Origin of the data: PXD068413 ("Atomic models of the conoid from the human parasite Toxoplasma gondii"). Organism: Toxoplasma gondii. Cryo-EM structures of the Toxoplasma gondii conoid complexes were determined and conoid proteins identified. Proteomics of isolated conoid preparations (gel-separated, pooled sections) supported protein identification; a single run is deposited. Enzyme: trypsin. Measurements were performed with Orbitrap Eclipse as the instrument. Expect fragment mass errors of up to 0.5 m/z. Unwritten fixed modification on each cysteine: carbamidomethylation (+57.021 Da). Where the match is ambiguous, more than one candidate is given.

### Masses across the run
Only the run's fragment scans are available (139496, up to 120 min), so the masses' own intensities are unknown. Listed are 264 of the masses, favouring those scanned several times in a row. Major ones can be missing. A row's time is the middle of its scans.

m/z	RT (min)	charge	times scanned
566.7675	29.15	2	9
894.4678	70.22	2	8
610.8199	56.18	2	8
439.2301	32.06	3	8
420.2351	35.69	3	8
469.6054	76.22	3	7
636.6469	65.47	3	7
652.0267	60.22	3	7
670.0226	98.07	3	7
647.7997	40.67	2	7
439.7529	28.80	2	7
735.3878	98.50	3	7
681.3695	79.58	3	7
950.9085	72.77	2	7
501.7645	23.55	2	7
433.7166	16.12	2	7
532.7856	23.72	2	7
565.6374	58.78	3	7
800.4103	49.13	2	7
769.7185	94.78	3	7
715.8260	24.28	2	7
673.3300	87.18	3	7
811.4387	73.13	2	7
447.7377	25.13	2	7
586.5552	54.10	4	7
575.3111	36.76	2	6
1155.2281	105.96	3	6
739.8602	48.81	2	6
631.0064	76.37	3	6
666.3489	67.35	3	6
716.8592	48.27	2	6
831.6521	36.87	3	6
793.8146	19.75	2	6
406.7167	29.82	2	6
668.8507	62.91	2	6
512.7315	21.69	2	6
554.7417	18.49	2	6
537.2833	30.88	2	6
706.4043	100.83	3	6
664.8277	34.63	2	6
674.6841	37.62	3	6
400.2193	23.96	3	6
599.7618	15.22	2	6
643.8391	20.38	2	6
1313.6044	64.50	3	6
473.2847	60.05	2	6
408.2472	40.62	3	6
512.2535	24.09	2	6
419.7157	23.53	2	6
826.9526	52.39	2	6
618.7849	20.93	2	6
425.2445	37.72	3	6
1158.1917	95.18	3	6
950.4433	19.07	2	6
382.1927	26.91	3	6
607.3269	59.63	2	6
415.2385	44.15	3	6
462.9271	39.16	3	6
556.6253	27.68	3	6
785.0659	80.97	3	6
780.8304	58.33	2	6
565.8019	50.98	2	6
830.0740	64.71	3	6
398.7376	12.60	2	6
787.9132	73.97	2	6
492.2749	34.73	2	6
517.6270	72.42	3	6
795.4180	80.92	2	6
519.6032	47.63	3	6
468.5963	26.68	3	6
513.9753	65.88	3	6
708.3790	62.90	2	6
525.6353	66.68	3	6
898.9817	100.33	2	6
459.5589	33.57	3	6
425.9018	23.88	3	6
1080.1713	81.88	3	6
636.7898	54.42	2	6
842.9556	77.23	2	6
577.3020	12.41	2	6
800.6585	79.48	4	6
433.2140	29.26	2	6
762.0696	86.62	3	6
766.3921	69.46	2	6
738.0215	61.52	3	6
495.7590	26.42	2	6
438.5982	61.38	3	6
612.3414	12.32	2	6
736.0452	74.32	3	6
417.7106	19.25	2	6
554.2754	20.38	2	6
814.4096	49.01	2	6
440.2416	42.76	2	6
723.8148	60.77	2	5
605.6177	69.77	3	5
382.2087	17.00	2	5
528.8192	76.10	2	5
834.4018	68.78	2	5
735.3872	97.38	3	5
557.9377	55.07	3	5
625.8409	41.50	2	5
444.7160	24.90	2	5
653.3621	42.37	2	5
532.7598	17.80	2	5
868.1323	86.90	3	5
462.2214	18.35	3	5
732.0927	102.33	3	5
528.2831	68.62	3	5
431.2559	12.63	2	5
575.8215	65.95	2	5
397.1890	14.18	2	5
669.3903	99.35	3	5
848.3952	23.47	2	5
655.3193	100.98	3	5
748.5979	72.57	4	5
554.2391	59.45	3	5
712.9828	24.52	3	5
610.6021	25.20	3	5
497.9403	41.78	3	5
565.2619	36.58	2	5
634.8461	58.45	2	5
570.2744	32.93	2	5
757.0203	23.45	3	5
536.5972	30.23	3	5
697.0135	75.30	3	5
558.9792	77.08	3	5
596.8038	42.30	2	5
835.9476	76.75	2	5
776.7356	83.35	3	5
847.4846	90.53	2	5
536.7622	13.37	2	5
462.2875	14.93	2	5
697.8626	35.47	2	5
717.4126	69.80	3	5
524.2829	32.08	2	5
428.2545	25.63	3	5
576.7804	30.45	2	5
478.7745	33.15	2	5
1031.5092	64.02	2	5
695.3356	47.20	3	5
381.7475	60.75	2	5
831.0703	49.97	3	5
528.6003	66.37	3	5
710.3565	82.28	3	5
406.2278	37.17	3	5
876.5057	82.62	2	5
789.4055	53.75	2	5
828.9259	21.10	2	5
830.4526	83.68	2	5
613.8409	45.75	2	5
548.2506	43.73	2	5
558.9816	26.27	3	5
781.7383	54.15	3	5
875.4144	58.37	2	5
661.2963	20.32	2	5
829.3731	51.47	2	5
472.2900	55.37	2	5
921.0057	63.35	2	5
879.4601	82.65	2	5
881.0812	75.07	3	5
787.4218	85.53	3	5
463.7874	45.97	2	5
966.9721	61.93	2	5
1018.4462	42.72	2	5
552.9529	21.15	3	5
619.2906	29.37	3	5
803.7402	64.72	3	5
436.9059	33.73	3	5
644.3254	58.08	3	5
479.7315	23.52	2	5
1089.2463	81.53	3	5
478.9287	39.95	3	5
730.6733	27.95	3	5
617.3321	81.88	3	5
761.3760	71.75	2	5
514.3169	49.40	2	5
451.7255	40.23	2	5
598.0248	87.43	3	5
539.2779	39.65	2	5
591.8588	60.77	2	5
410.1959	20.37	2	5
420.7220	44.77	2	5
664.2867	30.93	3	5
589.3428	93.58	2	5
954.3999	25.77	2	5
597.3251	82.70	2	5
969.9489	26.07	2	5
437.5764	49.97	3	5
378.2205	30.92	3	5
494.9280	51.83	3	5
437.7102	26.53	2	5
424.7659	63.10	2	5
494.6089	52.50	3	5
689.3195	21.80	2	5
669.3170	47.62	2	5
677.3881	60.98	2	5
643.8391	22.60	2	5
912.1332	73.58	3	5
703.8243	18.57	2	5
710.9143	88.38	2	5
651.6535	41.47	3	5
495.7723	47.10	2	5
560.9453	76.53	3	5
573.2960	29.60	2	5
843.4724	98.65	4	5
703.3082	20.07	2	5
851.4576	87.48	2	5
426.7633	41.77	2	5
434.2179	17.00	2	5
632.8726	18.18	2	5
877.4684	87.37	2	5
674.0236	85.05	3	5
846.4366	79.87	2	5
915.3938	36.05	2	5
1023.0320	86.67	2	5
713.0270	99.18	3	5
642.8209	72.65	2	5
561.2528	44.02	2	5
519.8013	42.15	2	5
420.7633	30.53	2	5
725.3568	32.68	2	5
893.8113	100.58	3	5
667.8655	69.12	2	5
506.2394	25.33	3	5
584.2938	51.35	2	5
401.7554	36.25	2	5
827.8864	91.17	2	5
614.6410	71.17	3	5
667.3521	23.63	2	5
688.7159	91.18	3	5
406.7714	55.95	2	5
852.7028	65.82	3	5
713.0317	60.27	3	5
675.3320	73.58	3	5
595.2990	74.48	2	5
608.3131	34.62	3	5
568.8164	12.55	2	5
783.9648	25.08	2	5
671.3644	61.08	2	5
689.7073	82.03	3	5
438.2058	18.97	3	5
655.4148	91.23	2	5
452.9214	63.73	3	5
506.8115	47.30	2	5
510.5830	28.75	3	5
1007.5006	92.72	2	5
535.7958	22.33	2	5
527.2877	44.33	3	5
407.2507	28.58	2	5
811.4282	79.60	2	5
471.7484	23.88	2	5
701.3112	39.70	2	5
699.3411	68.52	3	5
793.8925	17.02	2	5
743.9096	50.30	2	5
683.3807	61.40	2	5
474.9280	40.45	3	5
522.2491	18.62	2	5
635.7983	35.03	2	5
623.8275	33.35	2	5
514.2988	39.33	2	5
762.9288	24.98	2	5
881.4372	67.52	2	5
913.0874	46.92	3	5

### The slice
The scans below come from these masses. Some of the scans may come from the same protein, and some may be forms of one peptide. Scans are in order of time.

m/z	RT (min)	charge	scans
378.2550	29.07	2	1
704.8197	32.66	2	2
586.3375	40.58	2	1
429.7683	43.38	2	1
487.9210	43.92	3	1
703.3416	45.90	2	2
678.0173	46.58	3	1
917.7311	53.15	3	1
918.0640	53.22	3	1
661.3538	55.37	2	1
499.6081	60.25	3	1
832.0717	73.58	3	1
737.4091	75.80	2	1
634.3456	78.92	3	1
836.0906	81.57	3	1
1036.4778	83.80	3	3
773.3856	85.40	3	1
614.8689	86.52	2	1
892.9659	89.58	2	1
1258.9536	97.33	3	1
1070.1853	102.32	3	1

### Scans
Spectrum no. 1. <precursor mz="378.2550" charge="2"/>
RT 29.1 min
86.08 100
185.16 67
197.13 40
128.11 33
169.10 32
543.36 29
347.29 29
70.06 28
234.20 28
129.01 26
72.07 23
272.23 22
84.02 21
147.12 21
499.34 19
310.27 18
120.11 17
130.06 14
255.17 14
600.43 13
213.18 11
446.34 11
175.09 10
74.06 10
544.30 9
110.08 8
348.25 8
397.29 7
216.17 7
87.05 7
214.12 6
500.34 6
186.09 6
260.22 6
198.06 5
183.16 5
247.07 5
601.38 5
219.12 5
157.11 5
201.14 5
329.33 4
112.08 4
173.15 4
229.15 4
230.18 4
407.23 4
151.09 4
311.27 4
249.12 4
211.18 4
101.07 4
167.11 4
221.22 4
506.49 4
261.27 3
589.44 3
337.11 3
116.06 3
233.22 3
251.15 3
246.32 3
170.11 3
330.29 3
Shortlist: {"IVPVLSK": 0.80, "something unlisted": 0.20}
From: Cyclic nucleotide-binding domain-containing protein (TGME49_219070, S8EN17), if the peptide is right
Ion assignments: imm(P) = 70.06, imm(V) = 72.07, y1 = 147.12, a2 = 185.16, b2 = 213.18, y2-18 = 216.17, y2 = 234.20, y5^2 = 272.23, b3 = 310.27, y3-18 = 329.33, y3 = 347.29, y4 = 446.34, y5 = 543.36, y5+i = 544.30

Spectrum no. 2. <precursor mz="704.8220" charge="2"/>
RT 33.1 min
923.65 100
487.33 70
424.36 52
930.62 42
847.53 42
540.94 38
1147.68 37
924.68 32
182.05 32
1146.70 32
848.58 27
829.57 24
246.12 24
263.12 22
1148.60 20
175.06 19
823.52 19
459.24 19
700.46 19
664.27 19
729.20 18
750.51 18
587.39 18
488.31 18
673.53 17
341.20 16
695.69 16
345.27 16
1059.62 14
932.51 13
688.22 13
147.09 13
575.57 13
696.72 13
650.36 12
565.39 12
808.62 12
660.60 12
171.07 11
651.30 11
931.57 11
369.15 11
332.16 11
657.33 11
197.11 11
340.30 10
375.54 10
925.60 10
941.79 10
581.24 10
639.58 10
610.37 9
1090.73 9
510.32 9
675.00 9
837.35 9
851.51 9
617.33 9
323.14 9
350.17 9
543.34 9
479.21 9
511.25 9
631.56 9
Shortlist: {"DM(+15.99)SETEIQNVAR": 0.99}
From: Cyclic nucleotide-binding domain-containing protein (TGME49_219070, S8EN17)
Ion assignments: y1 = 175.06, y2 = 246.12, b2 = 263.12, b3-18 = 332.16, y3 = 345.27, b3 = 350.17, y4 = 459.24, b4 = 479.21, y5 = 587.39, y6 = 700.46, y7 = 829.57, y8 = 930.62, y8+i = 931.57, b8-18 = 932.51, y9 = 1059.62, y10 = 1146.70

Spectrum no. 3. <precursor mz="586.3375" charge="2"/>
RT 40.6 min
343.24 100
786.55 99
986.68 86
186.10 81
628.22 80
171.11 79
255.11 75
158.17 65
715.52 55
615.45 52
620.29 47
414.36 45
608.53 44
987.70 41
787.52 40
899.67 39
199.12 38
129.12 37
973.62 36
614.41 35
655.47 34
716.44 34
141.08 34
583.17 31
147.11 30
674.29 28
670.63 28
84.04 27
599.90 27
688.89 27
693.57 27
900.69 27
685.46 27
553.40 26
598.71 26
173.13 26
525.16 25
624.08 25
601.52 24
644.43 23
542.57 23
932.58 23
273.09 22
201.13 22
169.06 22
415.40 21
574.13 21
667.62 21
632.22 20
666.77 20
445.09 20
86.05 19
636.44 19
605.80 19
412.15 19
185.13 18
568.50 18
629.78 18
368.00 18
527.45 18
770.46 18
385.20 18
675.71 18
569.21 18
Shortlist: {"NASLATSIAPVK": 0.99}
From: Cyclic nucleotide-binding domain-containing protein (TGME49_219070, S8EN17)
Ion assignments: imm(L/I) = 86.05, y1-18 = 129.12, y1 = 147.11, a2 = 158.17, b2-17 = 169.06, b2 = 186.10, b3-18 = 255.11, b3 = 273.09, y3 = 343.24, y4 = 414.36, y5 = 527.45, y6 = 614.41, y7 = 715.52, y8 = 786.55, y8+i = 787.52, y9 = 899.67, y9+i = 900.69, y10 = 986.68, y10+i = 987.70

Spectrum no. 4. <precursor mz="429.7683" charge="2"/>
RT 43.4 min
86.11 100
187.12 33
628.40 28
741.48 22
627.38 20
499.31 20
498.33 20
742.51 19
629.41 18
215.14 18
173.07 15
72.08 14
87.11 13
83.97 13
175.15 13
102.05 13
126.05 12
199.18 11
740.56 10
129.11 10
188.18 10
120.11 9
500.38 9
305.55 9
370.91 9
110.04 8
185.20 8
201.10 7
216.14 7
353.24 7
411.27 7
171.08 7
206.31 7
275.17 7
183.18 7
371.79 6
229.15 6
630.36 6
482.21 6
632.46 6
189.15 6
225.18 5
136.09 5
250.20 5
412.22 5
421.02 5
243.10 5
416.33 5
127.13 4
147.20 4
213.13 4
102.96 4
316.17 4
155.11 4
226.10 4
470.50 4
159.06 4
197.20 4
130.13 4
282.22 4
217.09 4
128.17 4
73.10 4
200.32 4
Shortlist: none found

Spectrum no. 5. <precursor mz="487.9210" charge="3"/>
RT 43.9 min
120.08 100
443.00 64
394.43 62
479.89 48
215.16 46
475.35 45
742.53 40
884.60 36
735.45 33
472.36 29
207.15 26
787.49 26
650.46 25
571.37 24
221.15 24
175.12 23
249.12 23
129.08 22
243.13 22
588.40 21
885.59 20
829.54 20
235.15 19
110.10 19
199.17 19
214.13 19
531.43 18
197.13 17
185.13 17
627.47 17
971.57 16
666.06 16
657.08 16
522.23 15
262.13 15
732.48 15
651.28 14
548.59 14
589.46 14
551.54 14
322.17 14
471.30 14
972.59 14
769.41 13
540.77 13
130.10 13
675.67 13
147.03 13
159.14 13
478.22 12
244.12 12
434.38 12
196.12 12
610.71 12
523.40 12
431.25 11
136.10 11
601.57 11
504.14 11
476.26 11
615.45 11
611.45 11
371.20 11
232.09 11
Shortlist: {"IETFSPHQTVFR": 0.99}
From: Cyclic nucleotide-binding domain-containing protein (TGME49_219070, S8EN17)
Ion assignments: imm(H) = 110.10, imm(F) = 120.08, y1 = 175.12, a2 = 215.16, b2 = 243.13, y2 = 322.17, y6^2 = 394.43, y7^2 = 443.00, y4 = 522.23, y10^2 = 610.71, y5 = 650.46, y6 = 787.49, y7 = 884.60, y7+i = 885.59, y8 = 971.57

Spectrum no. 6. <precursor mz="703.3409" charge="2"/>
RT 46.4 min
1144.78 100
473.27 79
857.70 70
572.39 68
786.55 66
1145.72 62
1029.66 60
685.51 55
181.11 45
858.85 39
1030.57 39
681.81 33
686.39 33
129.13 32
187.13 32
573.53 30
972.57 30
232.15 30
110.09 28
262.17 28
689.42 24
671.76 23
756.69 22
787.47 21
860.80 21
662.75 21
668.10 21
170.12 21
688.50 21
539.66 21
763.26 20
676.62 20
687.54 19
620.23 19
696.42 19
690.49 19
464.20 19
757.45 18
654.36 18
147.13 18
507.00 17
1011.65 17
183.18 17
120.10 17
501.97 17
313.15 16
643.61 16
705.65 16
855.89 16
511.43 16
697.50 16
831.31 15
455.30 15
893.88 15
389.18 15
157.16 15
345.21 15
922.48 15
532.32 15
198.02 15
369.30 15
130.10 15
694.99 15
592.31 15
Shortlist: {"NM(+15.99)DGDATLVQLGR": 0.99}
From: Cyclic nucleotide-binding domain-containing protein (TGME49_219070, S8EN17)
Ion assignments: y1-18 = 157.16, y2 = 232.15, b2 = 262.17, y3 = 345.21, y4-18 = 455.30, y4 = 473.27, y5 = 572.39, y5+i = 573.53, a6 = 592.31, b6 = 620.23, y6 = 685.51, y7 = 786.55, y7+i = 787.47, y8 = 857.70, y8+i = 858.85, y9 = 972.57, y10-18 = 1011.65, y10 = 1029.66, y10+i = 1030.57, y11 = 1144.78, y11+i = 1145.72

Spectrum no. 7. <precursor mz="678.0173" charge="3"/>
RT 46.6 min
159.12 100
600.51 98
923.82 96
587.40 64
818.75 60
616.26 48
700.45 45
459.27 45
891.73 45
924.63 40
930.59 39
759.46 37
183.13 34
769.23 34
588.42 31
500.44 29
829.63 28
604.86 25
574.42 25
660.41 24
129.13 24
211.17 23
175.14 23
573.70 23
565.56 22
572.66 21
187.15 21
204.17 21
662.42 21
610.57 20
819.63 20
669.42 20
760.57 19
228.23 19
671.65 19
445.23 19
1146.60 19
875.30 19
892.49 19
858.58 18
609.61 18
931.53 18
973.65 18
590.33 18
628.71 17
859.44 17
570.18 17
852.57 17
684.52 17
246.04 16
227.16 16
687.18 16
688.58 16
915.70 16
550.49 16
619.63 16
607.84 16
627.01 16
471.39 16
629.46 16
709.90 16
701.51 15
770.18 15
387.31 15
Against scan 2, the neutral mass is about 623.40 Da heavier. Recurring here: that scan's y1, y4, y5, y6, y7, y8 and y10.
Shortlist: {"SVPIVKDM(+15.99)SETEIQNVAR": 0.99}
From: Cyclic nucleotide-binding domain-containing protein (TGME49_219070, S8EN17)
Ion assignments: a2 = 159.12, y1 = 175.14, b2 = 187.15, y2-18 = 228.23, y4 = 459.27, y10^2 = 573.70, y5 = 587.40, y5+i = 588.42, y16^3 = 616.26, y6 = 700.45, y6+i = 701.51, y13^2 = 769.23, y14^2 = 818.75, y7 = 829.63, y15^2 = 875.30, y16^2 = 923.82, y8 = 930.59, y8+i = 931.53, y10 = 1146.60

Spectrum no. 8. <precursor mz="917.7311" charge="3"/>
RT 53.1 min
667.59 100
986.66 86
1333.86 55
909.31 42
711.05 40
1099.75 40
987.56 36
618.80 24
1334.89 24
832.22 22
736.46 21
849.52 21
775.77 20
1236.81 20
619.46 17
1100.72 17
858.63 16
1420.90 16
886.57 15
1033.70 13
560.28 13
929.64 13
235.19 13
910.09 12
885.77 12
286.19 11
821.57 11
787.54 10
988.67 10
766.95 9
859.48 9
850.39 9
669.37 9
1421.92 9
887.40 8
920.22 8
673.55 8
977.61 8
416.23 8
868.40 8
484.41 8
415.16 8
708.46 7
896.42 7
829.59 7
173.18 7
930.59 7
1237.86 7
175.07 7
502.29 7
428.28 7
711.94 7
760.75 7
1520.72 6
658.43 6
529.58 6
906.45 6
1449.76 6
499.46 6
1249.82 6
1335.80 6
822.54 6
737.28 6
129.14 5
Shortlist: {"EGEEGNAAASSASAAGAAESFGPGDHFEK": 0.90}
From: Cyclic nucleotide-binding domain-containing protein (TGME49_219070, S8EN17)
Ion assignments: y1-18 = 129.14, b5-18 = 484.41, b5 = 502.29, y4 or y17^3 = 560.28, y5-17 = 658.43, b7-18 = 669.37, y15^2 = 760.75, y8-18 = 868.40, y8 = 886.57, y8+i = 887.40, y9 = 1033.70, y11 = 1249.82

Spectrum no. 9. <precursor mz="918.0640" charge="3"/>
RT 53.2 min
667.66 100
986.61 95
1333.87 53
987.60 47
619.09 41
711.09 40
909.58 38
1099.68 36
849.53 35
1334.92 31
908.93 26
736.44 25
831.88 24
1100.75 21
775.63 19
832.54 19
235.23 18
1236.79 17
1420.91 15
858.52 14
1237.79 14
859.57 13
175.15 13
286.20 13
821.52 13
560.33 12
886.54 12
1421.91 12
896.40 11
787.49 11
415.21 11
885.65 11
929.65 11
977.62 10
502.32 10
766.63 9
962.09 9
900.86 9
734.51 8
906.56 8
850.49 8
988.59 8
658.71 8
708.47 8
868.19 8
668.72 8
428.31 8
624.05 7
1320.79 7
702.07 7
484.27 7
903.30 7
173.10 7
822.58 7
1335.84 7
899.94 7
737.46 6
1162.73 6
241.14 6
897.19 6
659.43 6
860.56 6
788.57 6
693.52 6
Shortlist: {"EGEEGNAAASSASAAGAAESFGPGDHFEK selected as M+1": 0.50, "something unlisted": 0.50}
From: Cyclic nucleotide-binding domain-containing protein (TGME49_219070, S8EN17), if the peptide is right
Ion assignments: y7^2 or b9^2 = 415.21, b5-18 = 484.27, b5 or b11^2 = 502.32, y4 = 560.33, y8 = 886.54, y19-18^2 = 909.58, y20^2 or b22^2 = 962.09, y12 = 1320.79

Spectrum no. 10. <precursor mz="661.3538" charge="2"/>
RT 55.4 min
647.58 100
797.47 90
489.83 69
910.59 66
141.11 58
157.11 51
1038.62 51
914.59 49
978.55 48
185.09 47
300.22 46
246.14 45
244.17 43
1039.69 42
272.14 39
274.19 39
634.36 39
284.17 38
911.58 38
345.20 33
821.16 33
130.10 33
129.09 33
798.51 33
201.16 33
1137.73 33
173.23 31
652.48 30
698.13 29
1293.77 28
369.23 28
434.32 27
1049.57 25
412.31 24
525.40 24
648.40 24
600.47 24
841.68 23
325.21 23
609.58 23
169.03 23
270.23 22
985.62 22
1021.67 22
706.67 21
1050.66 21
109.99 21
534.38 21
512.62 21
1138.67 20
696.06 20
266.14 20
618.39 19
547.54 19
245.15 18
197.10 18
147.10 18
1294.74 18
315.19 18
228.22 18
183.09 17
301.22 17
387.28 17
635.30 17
Shortlist: {"SPVQLYSLTGEK": 0.99}
From: Cyclic nucleotide-binding domain-containing protein (TGME49_219070, S8EN17)
Ion assignments: y1-18 = 129.09, y1 = 147.10, a2 = 157.11, b2 = 185.09, b3-18 = 266.14, b3 = 284.17, y3-18 = 315.19, b4 = 412.31, y4 = 434.32, b5 = 525.40, y5 = 547.54, y6 = 634.36, y6+i = 635.30, precursor-18^2 = 652.48, y7 = 797.47, y7+i = 798.51, y8 = 910.59, y8+i = 911.58, y9 = 1038.62, y9+i = 1039.69, y10 = 1137.73, y10+i = 1138.67

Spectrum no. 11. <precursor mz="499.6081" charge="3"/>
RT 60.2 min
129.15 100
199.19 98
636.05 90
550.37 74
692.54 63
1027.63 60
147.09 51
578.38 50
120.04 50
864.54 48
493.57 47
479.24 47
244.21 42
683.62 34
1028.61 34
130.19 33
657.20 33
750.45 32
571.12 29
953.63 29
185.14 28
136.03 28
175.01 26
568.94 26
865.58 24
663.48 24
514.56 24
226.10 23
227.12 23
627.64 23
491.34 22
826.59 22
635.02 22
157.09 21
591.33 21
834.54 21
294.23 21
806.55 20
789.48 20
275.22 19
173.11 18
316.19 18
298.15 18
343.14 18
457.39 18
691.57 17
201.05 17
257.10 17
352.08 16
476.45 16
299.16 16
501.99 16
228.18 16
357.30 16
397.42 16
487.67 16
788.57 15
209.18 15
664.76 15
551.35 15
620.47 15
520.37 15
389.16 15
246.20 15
Shortlist: {"ILDKYNSLANAFK": 0.99}
From: Cyclic nucleotide-binding domain-containing protein (TGME49_219070, S8EN17)
Ion assignments: imm(F) = 120.04, y1-18 = 129.15, imm(Y) = 136.03, y1 = 147.09, a2 = 199.19, b2-18 = 209.18, y2 = 294.23, y4 = 479.24, precursor-18^3 = 493.57, y9^2 = 514.56, y5 = 550.37, y5+i = 551.35, y10^2 = 578.38, y11^2 = 636.05, y6 = 663.48, y12^2 = 692.54, y7 = 750.45, b7 = 834.54, y8 = 864.54, y8+i = 865.58, y9 = 1027.63, y9+i = 1028.61

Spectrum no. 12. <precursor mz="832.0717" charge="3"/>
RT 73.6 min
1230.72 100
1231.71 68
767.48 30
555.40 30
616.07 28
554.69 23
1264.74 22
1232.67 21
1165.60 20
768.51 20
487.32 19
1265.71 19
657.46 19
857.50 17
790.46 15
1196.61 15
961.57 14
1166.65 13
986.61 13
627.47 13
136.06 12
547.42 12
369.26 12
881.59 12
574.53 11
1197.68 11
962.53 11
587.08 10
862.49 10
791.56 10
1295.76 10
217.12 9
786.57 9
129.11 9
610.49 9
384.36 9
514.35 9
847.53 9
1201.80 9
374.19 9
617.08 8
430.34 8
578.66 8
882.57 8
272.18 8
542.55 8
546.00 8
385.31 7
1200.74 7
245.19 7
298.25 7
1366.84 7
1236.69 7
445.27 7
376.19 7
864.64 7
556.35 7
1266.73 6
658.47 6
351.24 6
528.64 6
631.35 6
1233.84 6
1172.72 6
Shortlist: {"RLEDIYGNM(+15.99)GVPFEAEGIGPTGR": 0.99}
From: Cyclic nucleotide-binding domain-containing protein (TGME49_219070, S8EN17)
Ion assignments: a1 = 129.11, y4 = 430.34, y5 = 487.32, b4 = 514.35, b5-17 = 610.49, y12^2 = 616.07, b5 = 627.47, y7 = 657.46, y7+i = 658.47, y15^2 = 767.48, y8 = 786.57, b6 = 790.46, b6+i = 791.56, b7 = 847.53, y9 = 857.50, b8 = 961.57, y10 = 986.61, b10 = 1165.60, b10+i = 1166.65, y12 = 1230.72, y12+i = 1231.71, a11 = 1236.69, b11 = 1264.74, b11+i = 1265.71

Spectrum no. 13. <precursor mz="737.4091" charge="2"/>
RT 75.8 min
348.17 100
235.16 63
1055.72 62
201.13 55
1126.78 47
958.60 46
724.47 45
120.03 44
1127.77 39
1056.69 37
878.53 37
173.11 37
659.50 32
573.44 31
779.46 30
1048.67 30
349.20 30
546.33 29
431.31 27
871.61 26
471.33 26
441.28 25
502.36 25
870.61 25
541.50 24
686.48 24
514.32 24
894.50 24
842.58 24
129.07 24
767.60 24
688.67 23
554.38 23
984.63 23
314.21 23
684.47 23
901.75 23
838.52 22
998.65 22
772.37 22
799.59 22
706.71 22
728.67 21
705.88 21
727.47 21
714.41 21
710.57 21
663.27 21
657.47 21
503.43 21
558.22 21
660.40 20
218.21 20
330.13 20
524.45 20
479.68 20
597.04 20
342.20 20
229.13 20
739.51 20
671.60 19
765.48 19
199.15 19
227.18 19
Shortlist: {"M(+15.99)SLAGGAALLAAAAAAK": 0.99}
From: Cyclic nucleotide-binding domain-containing protein (TGME49_219070, S8EN17)
Ion assignments: a1 = 120.03, y1-18 = 129.07, y2 = 218.21, b2 = 235.16, b3-18 = 330.13, y4-18 = 342.20, b3 = 348.17, y5 = 431.31, y11^2 = 471.33, y6 = 502.36, y7 = 573.44, y8 = 686.48, precursor-18^2 = 728.67, y9 = 799.59, y10 = 870.61, y12 = 998.65, y13 = 1055.72, y13+i = 1056.69, y14 = 1126.78, y14+i = 1127.77

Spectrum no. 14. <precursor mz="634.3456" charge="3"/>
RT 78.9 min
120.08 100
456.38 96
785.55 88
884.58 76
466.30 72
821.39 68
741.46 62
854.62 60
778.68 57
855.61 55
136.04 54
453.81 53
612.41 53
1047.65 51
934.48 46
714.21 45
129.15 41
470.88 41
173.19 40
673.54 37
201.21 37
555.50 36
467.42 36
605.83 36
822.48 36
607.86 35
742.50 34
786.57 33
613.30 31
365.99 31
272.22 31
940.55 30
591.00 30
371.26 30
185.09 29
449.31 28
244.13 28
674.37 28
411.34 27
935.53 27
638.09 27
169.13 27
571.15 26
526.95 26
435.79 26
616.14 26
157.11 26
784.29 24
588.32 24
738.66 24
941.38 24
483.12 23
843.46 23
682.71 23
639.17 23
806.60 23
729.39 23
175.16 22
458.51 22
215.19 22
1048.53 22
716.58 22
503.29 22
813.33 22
Shortlist: {"LRDECM(+15.99)LLLEGVPVLK": 0.99}
From: Cyclic nucleotide-binding domain-containing protein (TGME49_219070, S8EN17)
Ion assignments: y1-18 = 129.15, y7^2 = 371.26, b6^2 = 411.34, y4 = 456.38, y5 = 555.50, y6 = 612.41, y7 = 741.46, y7+i = 742.50, b6 = 821.39, b6+i = 822.48, y8 = 854.62, b7 = 934.48, b7+i = 935.53, b8 = 1047.65, b8+i = 1048.53

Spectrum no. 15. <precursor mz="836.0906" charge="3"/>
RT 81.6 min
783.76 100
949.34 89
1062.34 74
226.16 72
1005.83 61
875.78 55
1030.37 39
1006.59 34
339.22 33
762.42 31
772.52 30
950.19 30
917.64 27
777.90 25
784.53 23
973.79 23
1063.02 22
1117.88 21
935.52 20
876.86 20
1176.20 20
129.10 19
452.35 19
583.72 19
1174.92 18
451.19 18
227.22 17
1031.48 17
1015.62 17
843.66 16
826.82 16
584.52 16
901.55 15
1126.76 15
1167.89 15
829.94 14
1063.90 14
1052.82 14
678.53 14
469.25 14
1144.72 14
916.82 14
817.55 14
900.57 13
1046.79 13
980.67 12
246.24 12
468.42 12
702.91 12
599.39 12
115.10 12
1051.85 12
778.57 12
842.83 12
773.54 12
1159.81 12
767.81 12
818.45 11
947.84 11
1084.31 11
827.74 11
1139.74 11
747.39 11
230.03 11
Shortlist: {"SAPQLLFSEEM(+15.99)LEDKPNPFAVK": 0.99}
From: Cyclic nucleotide-binding domain-containing protein (TGME49_219070, S8EN17)
Ion assignments: y2 = 246.24, y12^3 or a5 = 469.25, y12^2 = 702.91, y13^2 = 767.81, y7 = 772.52, y7+i = 773.54, y20^3 = 783.76, y15^2 = 875.78, y8 = 900.57, b16^2 = 916.82, y16^2 = 949.34, y17^2 = 1005.83, y9 = 1015.62, y18^2 = 1062.34, y10 = 1144.72, y20^2 = 1174.92

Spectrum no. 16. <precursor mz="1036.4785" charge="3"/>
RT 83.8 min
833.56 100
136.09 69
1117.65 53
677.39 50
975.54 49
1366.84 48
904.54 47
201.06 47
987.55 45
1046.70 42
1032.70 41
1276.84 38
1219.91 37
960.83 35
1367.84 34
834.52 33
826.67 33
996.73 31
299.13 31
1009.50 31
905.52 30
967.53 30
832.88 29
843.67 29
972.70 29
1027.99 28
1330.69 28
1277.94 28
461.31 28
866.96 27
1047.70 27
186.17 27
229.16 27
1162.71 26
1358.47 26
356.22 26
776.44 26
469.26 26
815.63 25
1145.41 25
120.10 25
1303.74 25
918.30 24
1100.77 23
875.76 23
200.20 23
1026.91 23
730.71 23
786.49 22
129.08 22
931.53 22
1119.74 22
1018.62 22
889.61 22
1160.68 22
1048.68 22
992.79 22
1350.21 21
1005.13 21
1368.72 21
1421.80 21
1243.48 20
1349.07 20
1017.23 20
Shortlist: {"AVANLGGGDECTEENFINVAAAAGVSEENAK": 0.90}
From: Cyclic nucleotide-binding domain-containing protein (TGME49_219070, S8EN17)
Ion assignments: imm(F) = 120.10, y2-18 = 200.20, b4 = 356.22, y4 = 461.31, b5 = 469.26, y6 = 677.39, y7 = 776.44, b16^2 = 832.88, y8 = 833.56, y8+i = 834.52, b17^2 = 889.61, y9 = 904.54, y9+i = 905.52, y10 = 975.54, y20^2 = 1032.70, y11 = 1046.70, y11+i = 1047.70, y12 = 1117.65, y14 = 1330.69

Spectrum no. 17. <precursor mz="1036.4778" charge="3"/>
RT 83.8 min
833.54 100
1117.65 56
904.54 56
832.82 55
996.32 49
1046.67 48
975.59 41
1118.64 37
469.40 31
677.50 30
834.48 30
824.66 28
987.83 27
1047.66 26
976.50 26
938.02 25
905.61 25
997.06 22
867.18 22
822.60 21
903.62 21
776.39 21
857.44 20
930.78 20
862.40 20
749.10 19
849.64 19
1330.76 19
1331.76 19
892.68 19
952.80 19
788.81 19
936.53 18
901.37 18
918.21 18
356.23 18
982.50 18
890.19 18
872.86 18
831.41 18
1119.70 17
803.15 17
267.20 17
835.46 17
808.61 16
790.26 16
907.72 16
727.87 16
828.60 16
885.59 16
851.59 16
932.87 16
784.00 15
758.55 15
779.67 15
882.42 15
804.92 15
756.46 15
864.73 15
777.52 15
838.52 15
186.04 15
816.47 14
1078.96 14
The same precursor as scan 16 and at about the same time. Shared peaks include that scan's y6, y7, y8, y9, y10, y11, y12 and y14.
Shortlist: {"AVANLGGGDECTEENFINVAAAAGVSEENAK": 0.90}
From: Cyclic nucleotide-binding domain-containing protein (TGME49_219070, S8EN17)
Ion assignments: b4 = 356.23, b5 = 469.40, y6 = 677.50, y7 = 776.39, y8-17 = 816.47, b16^2 = 832.82, y8 = 833.54, y8+i = 834.48, y9 = 904.54, y9+i = 905.61, y10 = 975.59, y10+i = 976.50, b19^2 = 996.32, y11 = 1046.67, y11+i = 1047.66, y12 = 1117.65, y12+i = 1118.64, y14 = 1330.76, y14+i = 1331.76

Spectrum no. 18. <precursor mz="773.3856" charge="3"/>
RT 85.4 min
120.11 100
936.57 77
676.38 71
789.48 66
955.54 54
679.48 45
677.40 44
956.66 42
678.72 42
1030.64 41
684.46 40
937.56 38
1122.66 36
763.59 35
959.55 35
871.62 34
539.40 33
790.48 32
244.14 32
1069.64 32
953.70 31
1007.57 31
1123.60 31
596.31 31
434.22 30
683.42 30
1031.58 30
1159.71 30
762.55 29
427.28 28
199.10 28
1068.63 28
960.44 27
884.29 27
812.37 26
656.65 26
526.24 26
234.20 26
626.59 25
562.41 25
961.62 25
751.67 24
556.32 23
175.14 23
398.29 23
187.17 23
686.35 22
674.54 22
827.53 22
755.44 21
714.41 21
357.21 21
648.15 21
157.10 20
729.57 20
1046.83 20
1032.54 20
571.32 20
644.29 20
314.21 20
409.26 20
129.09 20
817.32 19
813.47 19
Shortlist: {"SDFQVHLGALQDAFLNQAESK": 0.99}
From: Cyclic nucleotide-binding domain-containing protein (TGME49_219070, S8EN17)
Ion assignments: imm(F) = 120.11, y1-18 = 129.09, a2 = 175.14, y2 = 234.20, y4 = 434.22, y5 = 562.41, b12^2 = 656.65, y6 = 676.38, a6 = 686.35, b6 = 714.41, y7 = 789.48, y7+i = 790.48, b7 = 827.53, y16^2 = 871.62, y8 = 936.57, y8+i = 937.56, b9 = 955.54, y9 = 1007.57, b10 = 1068.63, y10 = 1122.66, y10+i = 1123.60

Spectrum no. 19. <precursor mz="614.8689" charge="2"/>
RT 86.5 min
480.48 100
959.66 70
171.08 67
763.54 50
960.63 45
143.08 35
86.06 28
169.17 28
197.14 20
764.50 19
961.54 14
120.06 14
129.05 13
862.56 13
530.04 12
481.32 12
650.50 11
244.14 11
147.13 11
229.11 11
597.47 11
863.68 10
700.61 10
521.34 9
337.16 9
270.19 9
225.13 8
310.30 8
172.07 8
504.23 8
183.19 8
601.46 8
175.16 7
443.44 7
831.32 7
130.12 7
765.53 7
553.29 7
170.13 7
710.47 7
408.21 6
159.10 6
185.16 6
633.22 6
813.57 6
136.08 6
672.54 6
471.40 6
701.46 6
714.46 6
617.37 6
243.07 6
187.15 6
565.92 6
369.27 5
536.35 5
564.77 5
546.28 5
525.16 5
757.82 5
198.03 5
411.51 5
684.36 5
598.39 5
Shortlist: {"AVVPVIENFLK": 0.99}
From: Cyclic nucleotide-binding domain-containing protein (TGME49_219070, S8EN17)
Ion assignments: imm(L/I) = 86.06, imm(F) = 120.06, y1-18 = 129.05, a2 = 143.08, y1 = 147.13, b2 = 171.08, b3 = 270.19, y8^2 = 480.48, y4-17 = 504.23, y4 = 521.34, y9^2 = 530.04, y5 = 650.50, y6 = 763.54, y6+i = 764.50, y7 = 862.56, y8 = 959.66, y8+i = 960.63

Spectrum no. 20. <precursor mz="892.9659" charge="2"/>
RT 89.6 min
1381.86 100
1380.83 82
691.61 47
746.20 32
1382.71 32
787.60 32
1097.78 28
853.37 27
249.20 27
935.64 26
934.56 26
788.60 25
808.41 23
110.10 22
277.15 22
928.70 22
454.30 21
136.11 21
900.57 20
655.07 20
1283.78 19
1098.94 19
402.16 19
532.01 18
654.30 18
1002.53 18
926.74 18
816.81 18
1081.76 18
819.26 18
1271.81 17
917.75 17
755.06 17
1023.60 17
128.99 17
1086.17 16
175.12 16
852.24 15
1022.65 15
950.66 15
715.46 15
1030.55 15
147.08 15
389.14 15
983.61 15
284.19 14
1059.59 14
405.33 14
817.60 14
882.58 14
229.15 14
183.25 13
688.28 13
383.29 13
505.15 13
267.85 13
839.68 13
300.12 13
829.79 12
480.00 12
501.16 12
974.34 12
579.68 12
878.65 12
Shortlist: {"IYQPGEYFGEISILR": 0.99}
From: Cyclic nucleotide-binding domain-containing protein (TGME49_219070, S8EN17)
Ion assignments: imm(Y) = 136.11, y1 = 175.12, a2 = 249.20, b2 = 277.15, y3-18 = 383.29, b3 = 405.33, b6 = 688.28, y13-18^2 = 746.20, y13^2 = 755.06, y7 = 787.60, y8 = 934.56, y9 = 1097.78, y9+i = 1098.94, y11 = 1283.78, y12 = 1380.83

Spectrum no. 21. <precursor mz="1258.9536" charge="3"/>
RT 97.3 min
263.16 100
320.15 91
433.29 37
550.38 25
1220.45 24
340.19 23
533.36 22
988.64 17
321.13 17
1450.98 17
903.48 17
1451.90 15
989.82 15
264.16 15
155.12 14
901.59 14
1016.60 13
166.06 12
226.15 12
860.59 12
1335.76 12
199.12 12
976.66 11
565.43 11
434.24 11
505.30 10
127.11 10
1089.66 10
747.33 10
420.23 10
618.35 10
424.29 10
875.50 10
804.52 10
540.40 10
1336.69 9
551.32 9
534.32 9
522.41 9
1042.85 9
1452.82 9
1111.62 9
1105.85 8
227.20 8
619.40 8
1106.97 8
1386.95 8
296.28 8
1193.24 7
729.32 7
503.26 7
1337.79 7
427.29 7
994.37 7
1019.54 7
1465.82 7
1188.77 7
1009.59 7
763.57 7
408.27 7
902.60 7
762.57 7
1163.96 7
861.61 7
Shortlist: none found

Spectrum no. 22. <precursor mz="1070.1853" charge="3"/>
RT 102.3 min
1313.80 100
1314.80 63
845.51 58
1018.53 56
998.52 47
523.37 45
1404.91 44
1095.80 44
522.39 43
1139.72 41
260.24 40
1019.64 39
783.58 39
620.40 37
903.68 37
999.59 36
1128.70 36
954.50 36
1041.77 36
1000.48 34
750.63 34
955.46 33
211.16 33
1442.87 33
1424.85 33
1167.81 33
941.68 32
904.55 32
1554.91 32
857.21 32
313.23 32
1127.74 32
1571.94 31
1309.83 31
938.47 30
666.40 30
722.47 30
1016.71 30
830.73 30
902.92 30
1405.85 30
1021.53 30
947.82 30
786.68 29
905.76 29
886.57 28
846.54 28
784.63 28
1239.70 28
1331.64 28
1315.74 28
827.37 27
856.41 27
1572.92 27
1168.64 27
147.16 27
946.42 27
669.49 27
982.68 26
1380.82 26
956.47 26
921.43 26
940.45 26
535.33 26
Shortlist: {"AM(+15.99)SLECFYPNTPIILQGEESQNFYVLK selected as M+1": 0.85, "something unlisted": 0.15}
From: Cyclic nucleotide-binding domain-containing protein (TGME49_219070, S8EN17)
Ion assignments: y1 = 147.16, y2 = 260.24, y4 = 522.39, y5 = 669.49, y6 = 783.58, b14^2 or a7 = 827.37, b16^2 = 947.82, y8 = 998.52, y8+i = 999.59, b8 = 1018.53, b8+i = 1019.64, y19^2 = 1095.80, y9 = 1127.74, y10-17 = 1239.70, y11 = 1313.80, y11+i = 1314.80, y13 = 1554.91

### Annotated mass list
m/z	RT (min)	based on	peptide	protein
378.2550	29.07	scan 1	IVPVLSK (uncertain)	Cyclic nucleotide-binding domain-containing protein (S8EN17), if the peptide is right
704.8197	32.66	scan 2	DM(+15.99)SETEIQNVAR	Cyclic nucleotide-binding domain-containing protein (S8EN17)
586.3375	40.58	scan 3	NASLATSIAPVK	Cyclic nucleotide-binding domain-containing protein (S8EN17)
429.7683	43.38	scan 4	no label	-
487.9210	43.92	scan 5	IETFSPHQTVFR	Cyclic nucleotide-binding domain-containing protein (S8EN17)
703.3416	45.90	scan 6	NM(+15.99)DGDATLVQLGR	Cyclic nucleotide-binding domain-containing protein (S8EN17)
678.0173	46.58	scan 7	SVPIVKDM(+15.99)SETEIQNVAR	Cyclic nucleotide-binding domain-containing protein (S8EN17)
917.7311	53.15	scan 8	EGEEGNAAASSASAAGAAESFGPGDHFEK	Cyclic nucleotide-binding domain-containing protein (S8EN17)
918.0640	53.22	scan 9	EGEEGNAAASSASAAGAAESFGPGDHFEK selected as M+1 (uncertain)	Cyclic nucleotide-binding domain-containing protein (S8EN17), if the peptide is right
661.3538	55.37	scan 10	SPVQLYSLTGEK	Cyclic nucleotide-binding domain-containing protein (S8EN17)
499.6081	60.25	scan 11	ILDKYNSLANAFK	Cyclic nucleotide-binding domain-containing protein (S8EN17)
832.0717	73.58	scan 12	RLEDIYGNM(+15.99)GVPFEAEGIGPTGR	Cyclic nucleotide-binding domain-containing protein (S8EN17)
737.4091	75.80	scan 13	M(+15.99)SLAGGAALLAAAAAAK	Cyclic nucleotide-binding domain-containing protein (S8EN17)
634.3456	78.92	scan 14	LRDECM(+15.99)LLLEGVPVLK	Cyclic nucleotide-binding domain-containing protein (S8EN17)
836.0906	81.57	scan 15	SAPQLLFSEEM(+15.99)LEDKPNPFAVK	Cyclic nucleotide-binding domain-containing protein (S8EN17)
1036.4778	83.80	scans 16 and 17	AVANLGGGDECTEENFINVAAAAGVSEENAK	Cyclic nucleotide-binding domain-containing protein (S8EN17)
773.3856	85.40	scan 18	SDFQVHLGALQDAFLNQAESK	Cyclic nucleotide-binding domain-containing protein (S8EN17)
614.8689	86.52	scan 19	AVVPVIENFLK	Cyclic nucleotide-binding domain-containing protein (S8EN17)
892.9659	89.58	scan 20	IYQPGEYFGEISILR	Cyclic nucleotide-binding domain-containing protein (S8EN17)
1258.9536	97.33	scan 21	no label	-
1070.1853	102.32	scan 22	AM(+15.99)SLECFYPNTPIILQGEESQNFYVLK selected as M+1	Cyclic nucleotide-binding domain-containing protein (S8EN17)

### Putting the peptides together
- Scans 2, 3, 5, 6, 7, 8, 10, 11, 12, 13, 14, 15, 16, 17, 18, 19, 20 and 22: 17 peptides of Cyclic nucleotide-binding domain-containing protein (TGME49_219070, S8EN17). These scans cover residues 976-987, 1036-1048, 1101-1136, 1318-1339, 1447-1461, 1567-1582, 1595-1621, 1668-1679, 1834-1854, 2012-2028, 2199-2229, 2450-2478, 2482-2493 and 2595-2623 of its 2720 residues. Scans 1 and 9 may belong here too.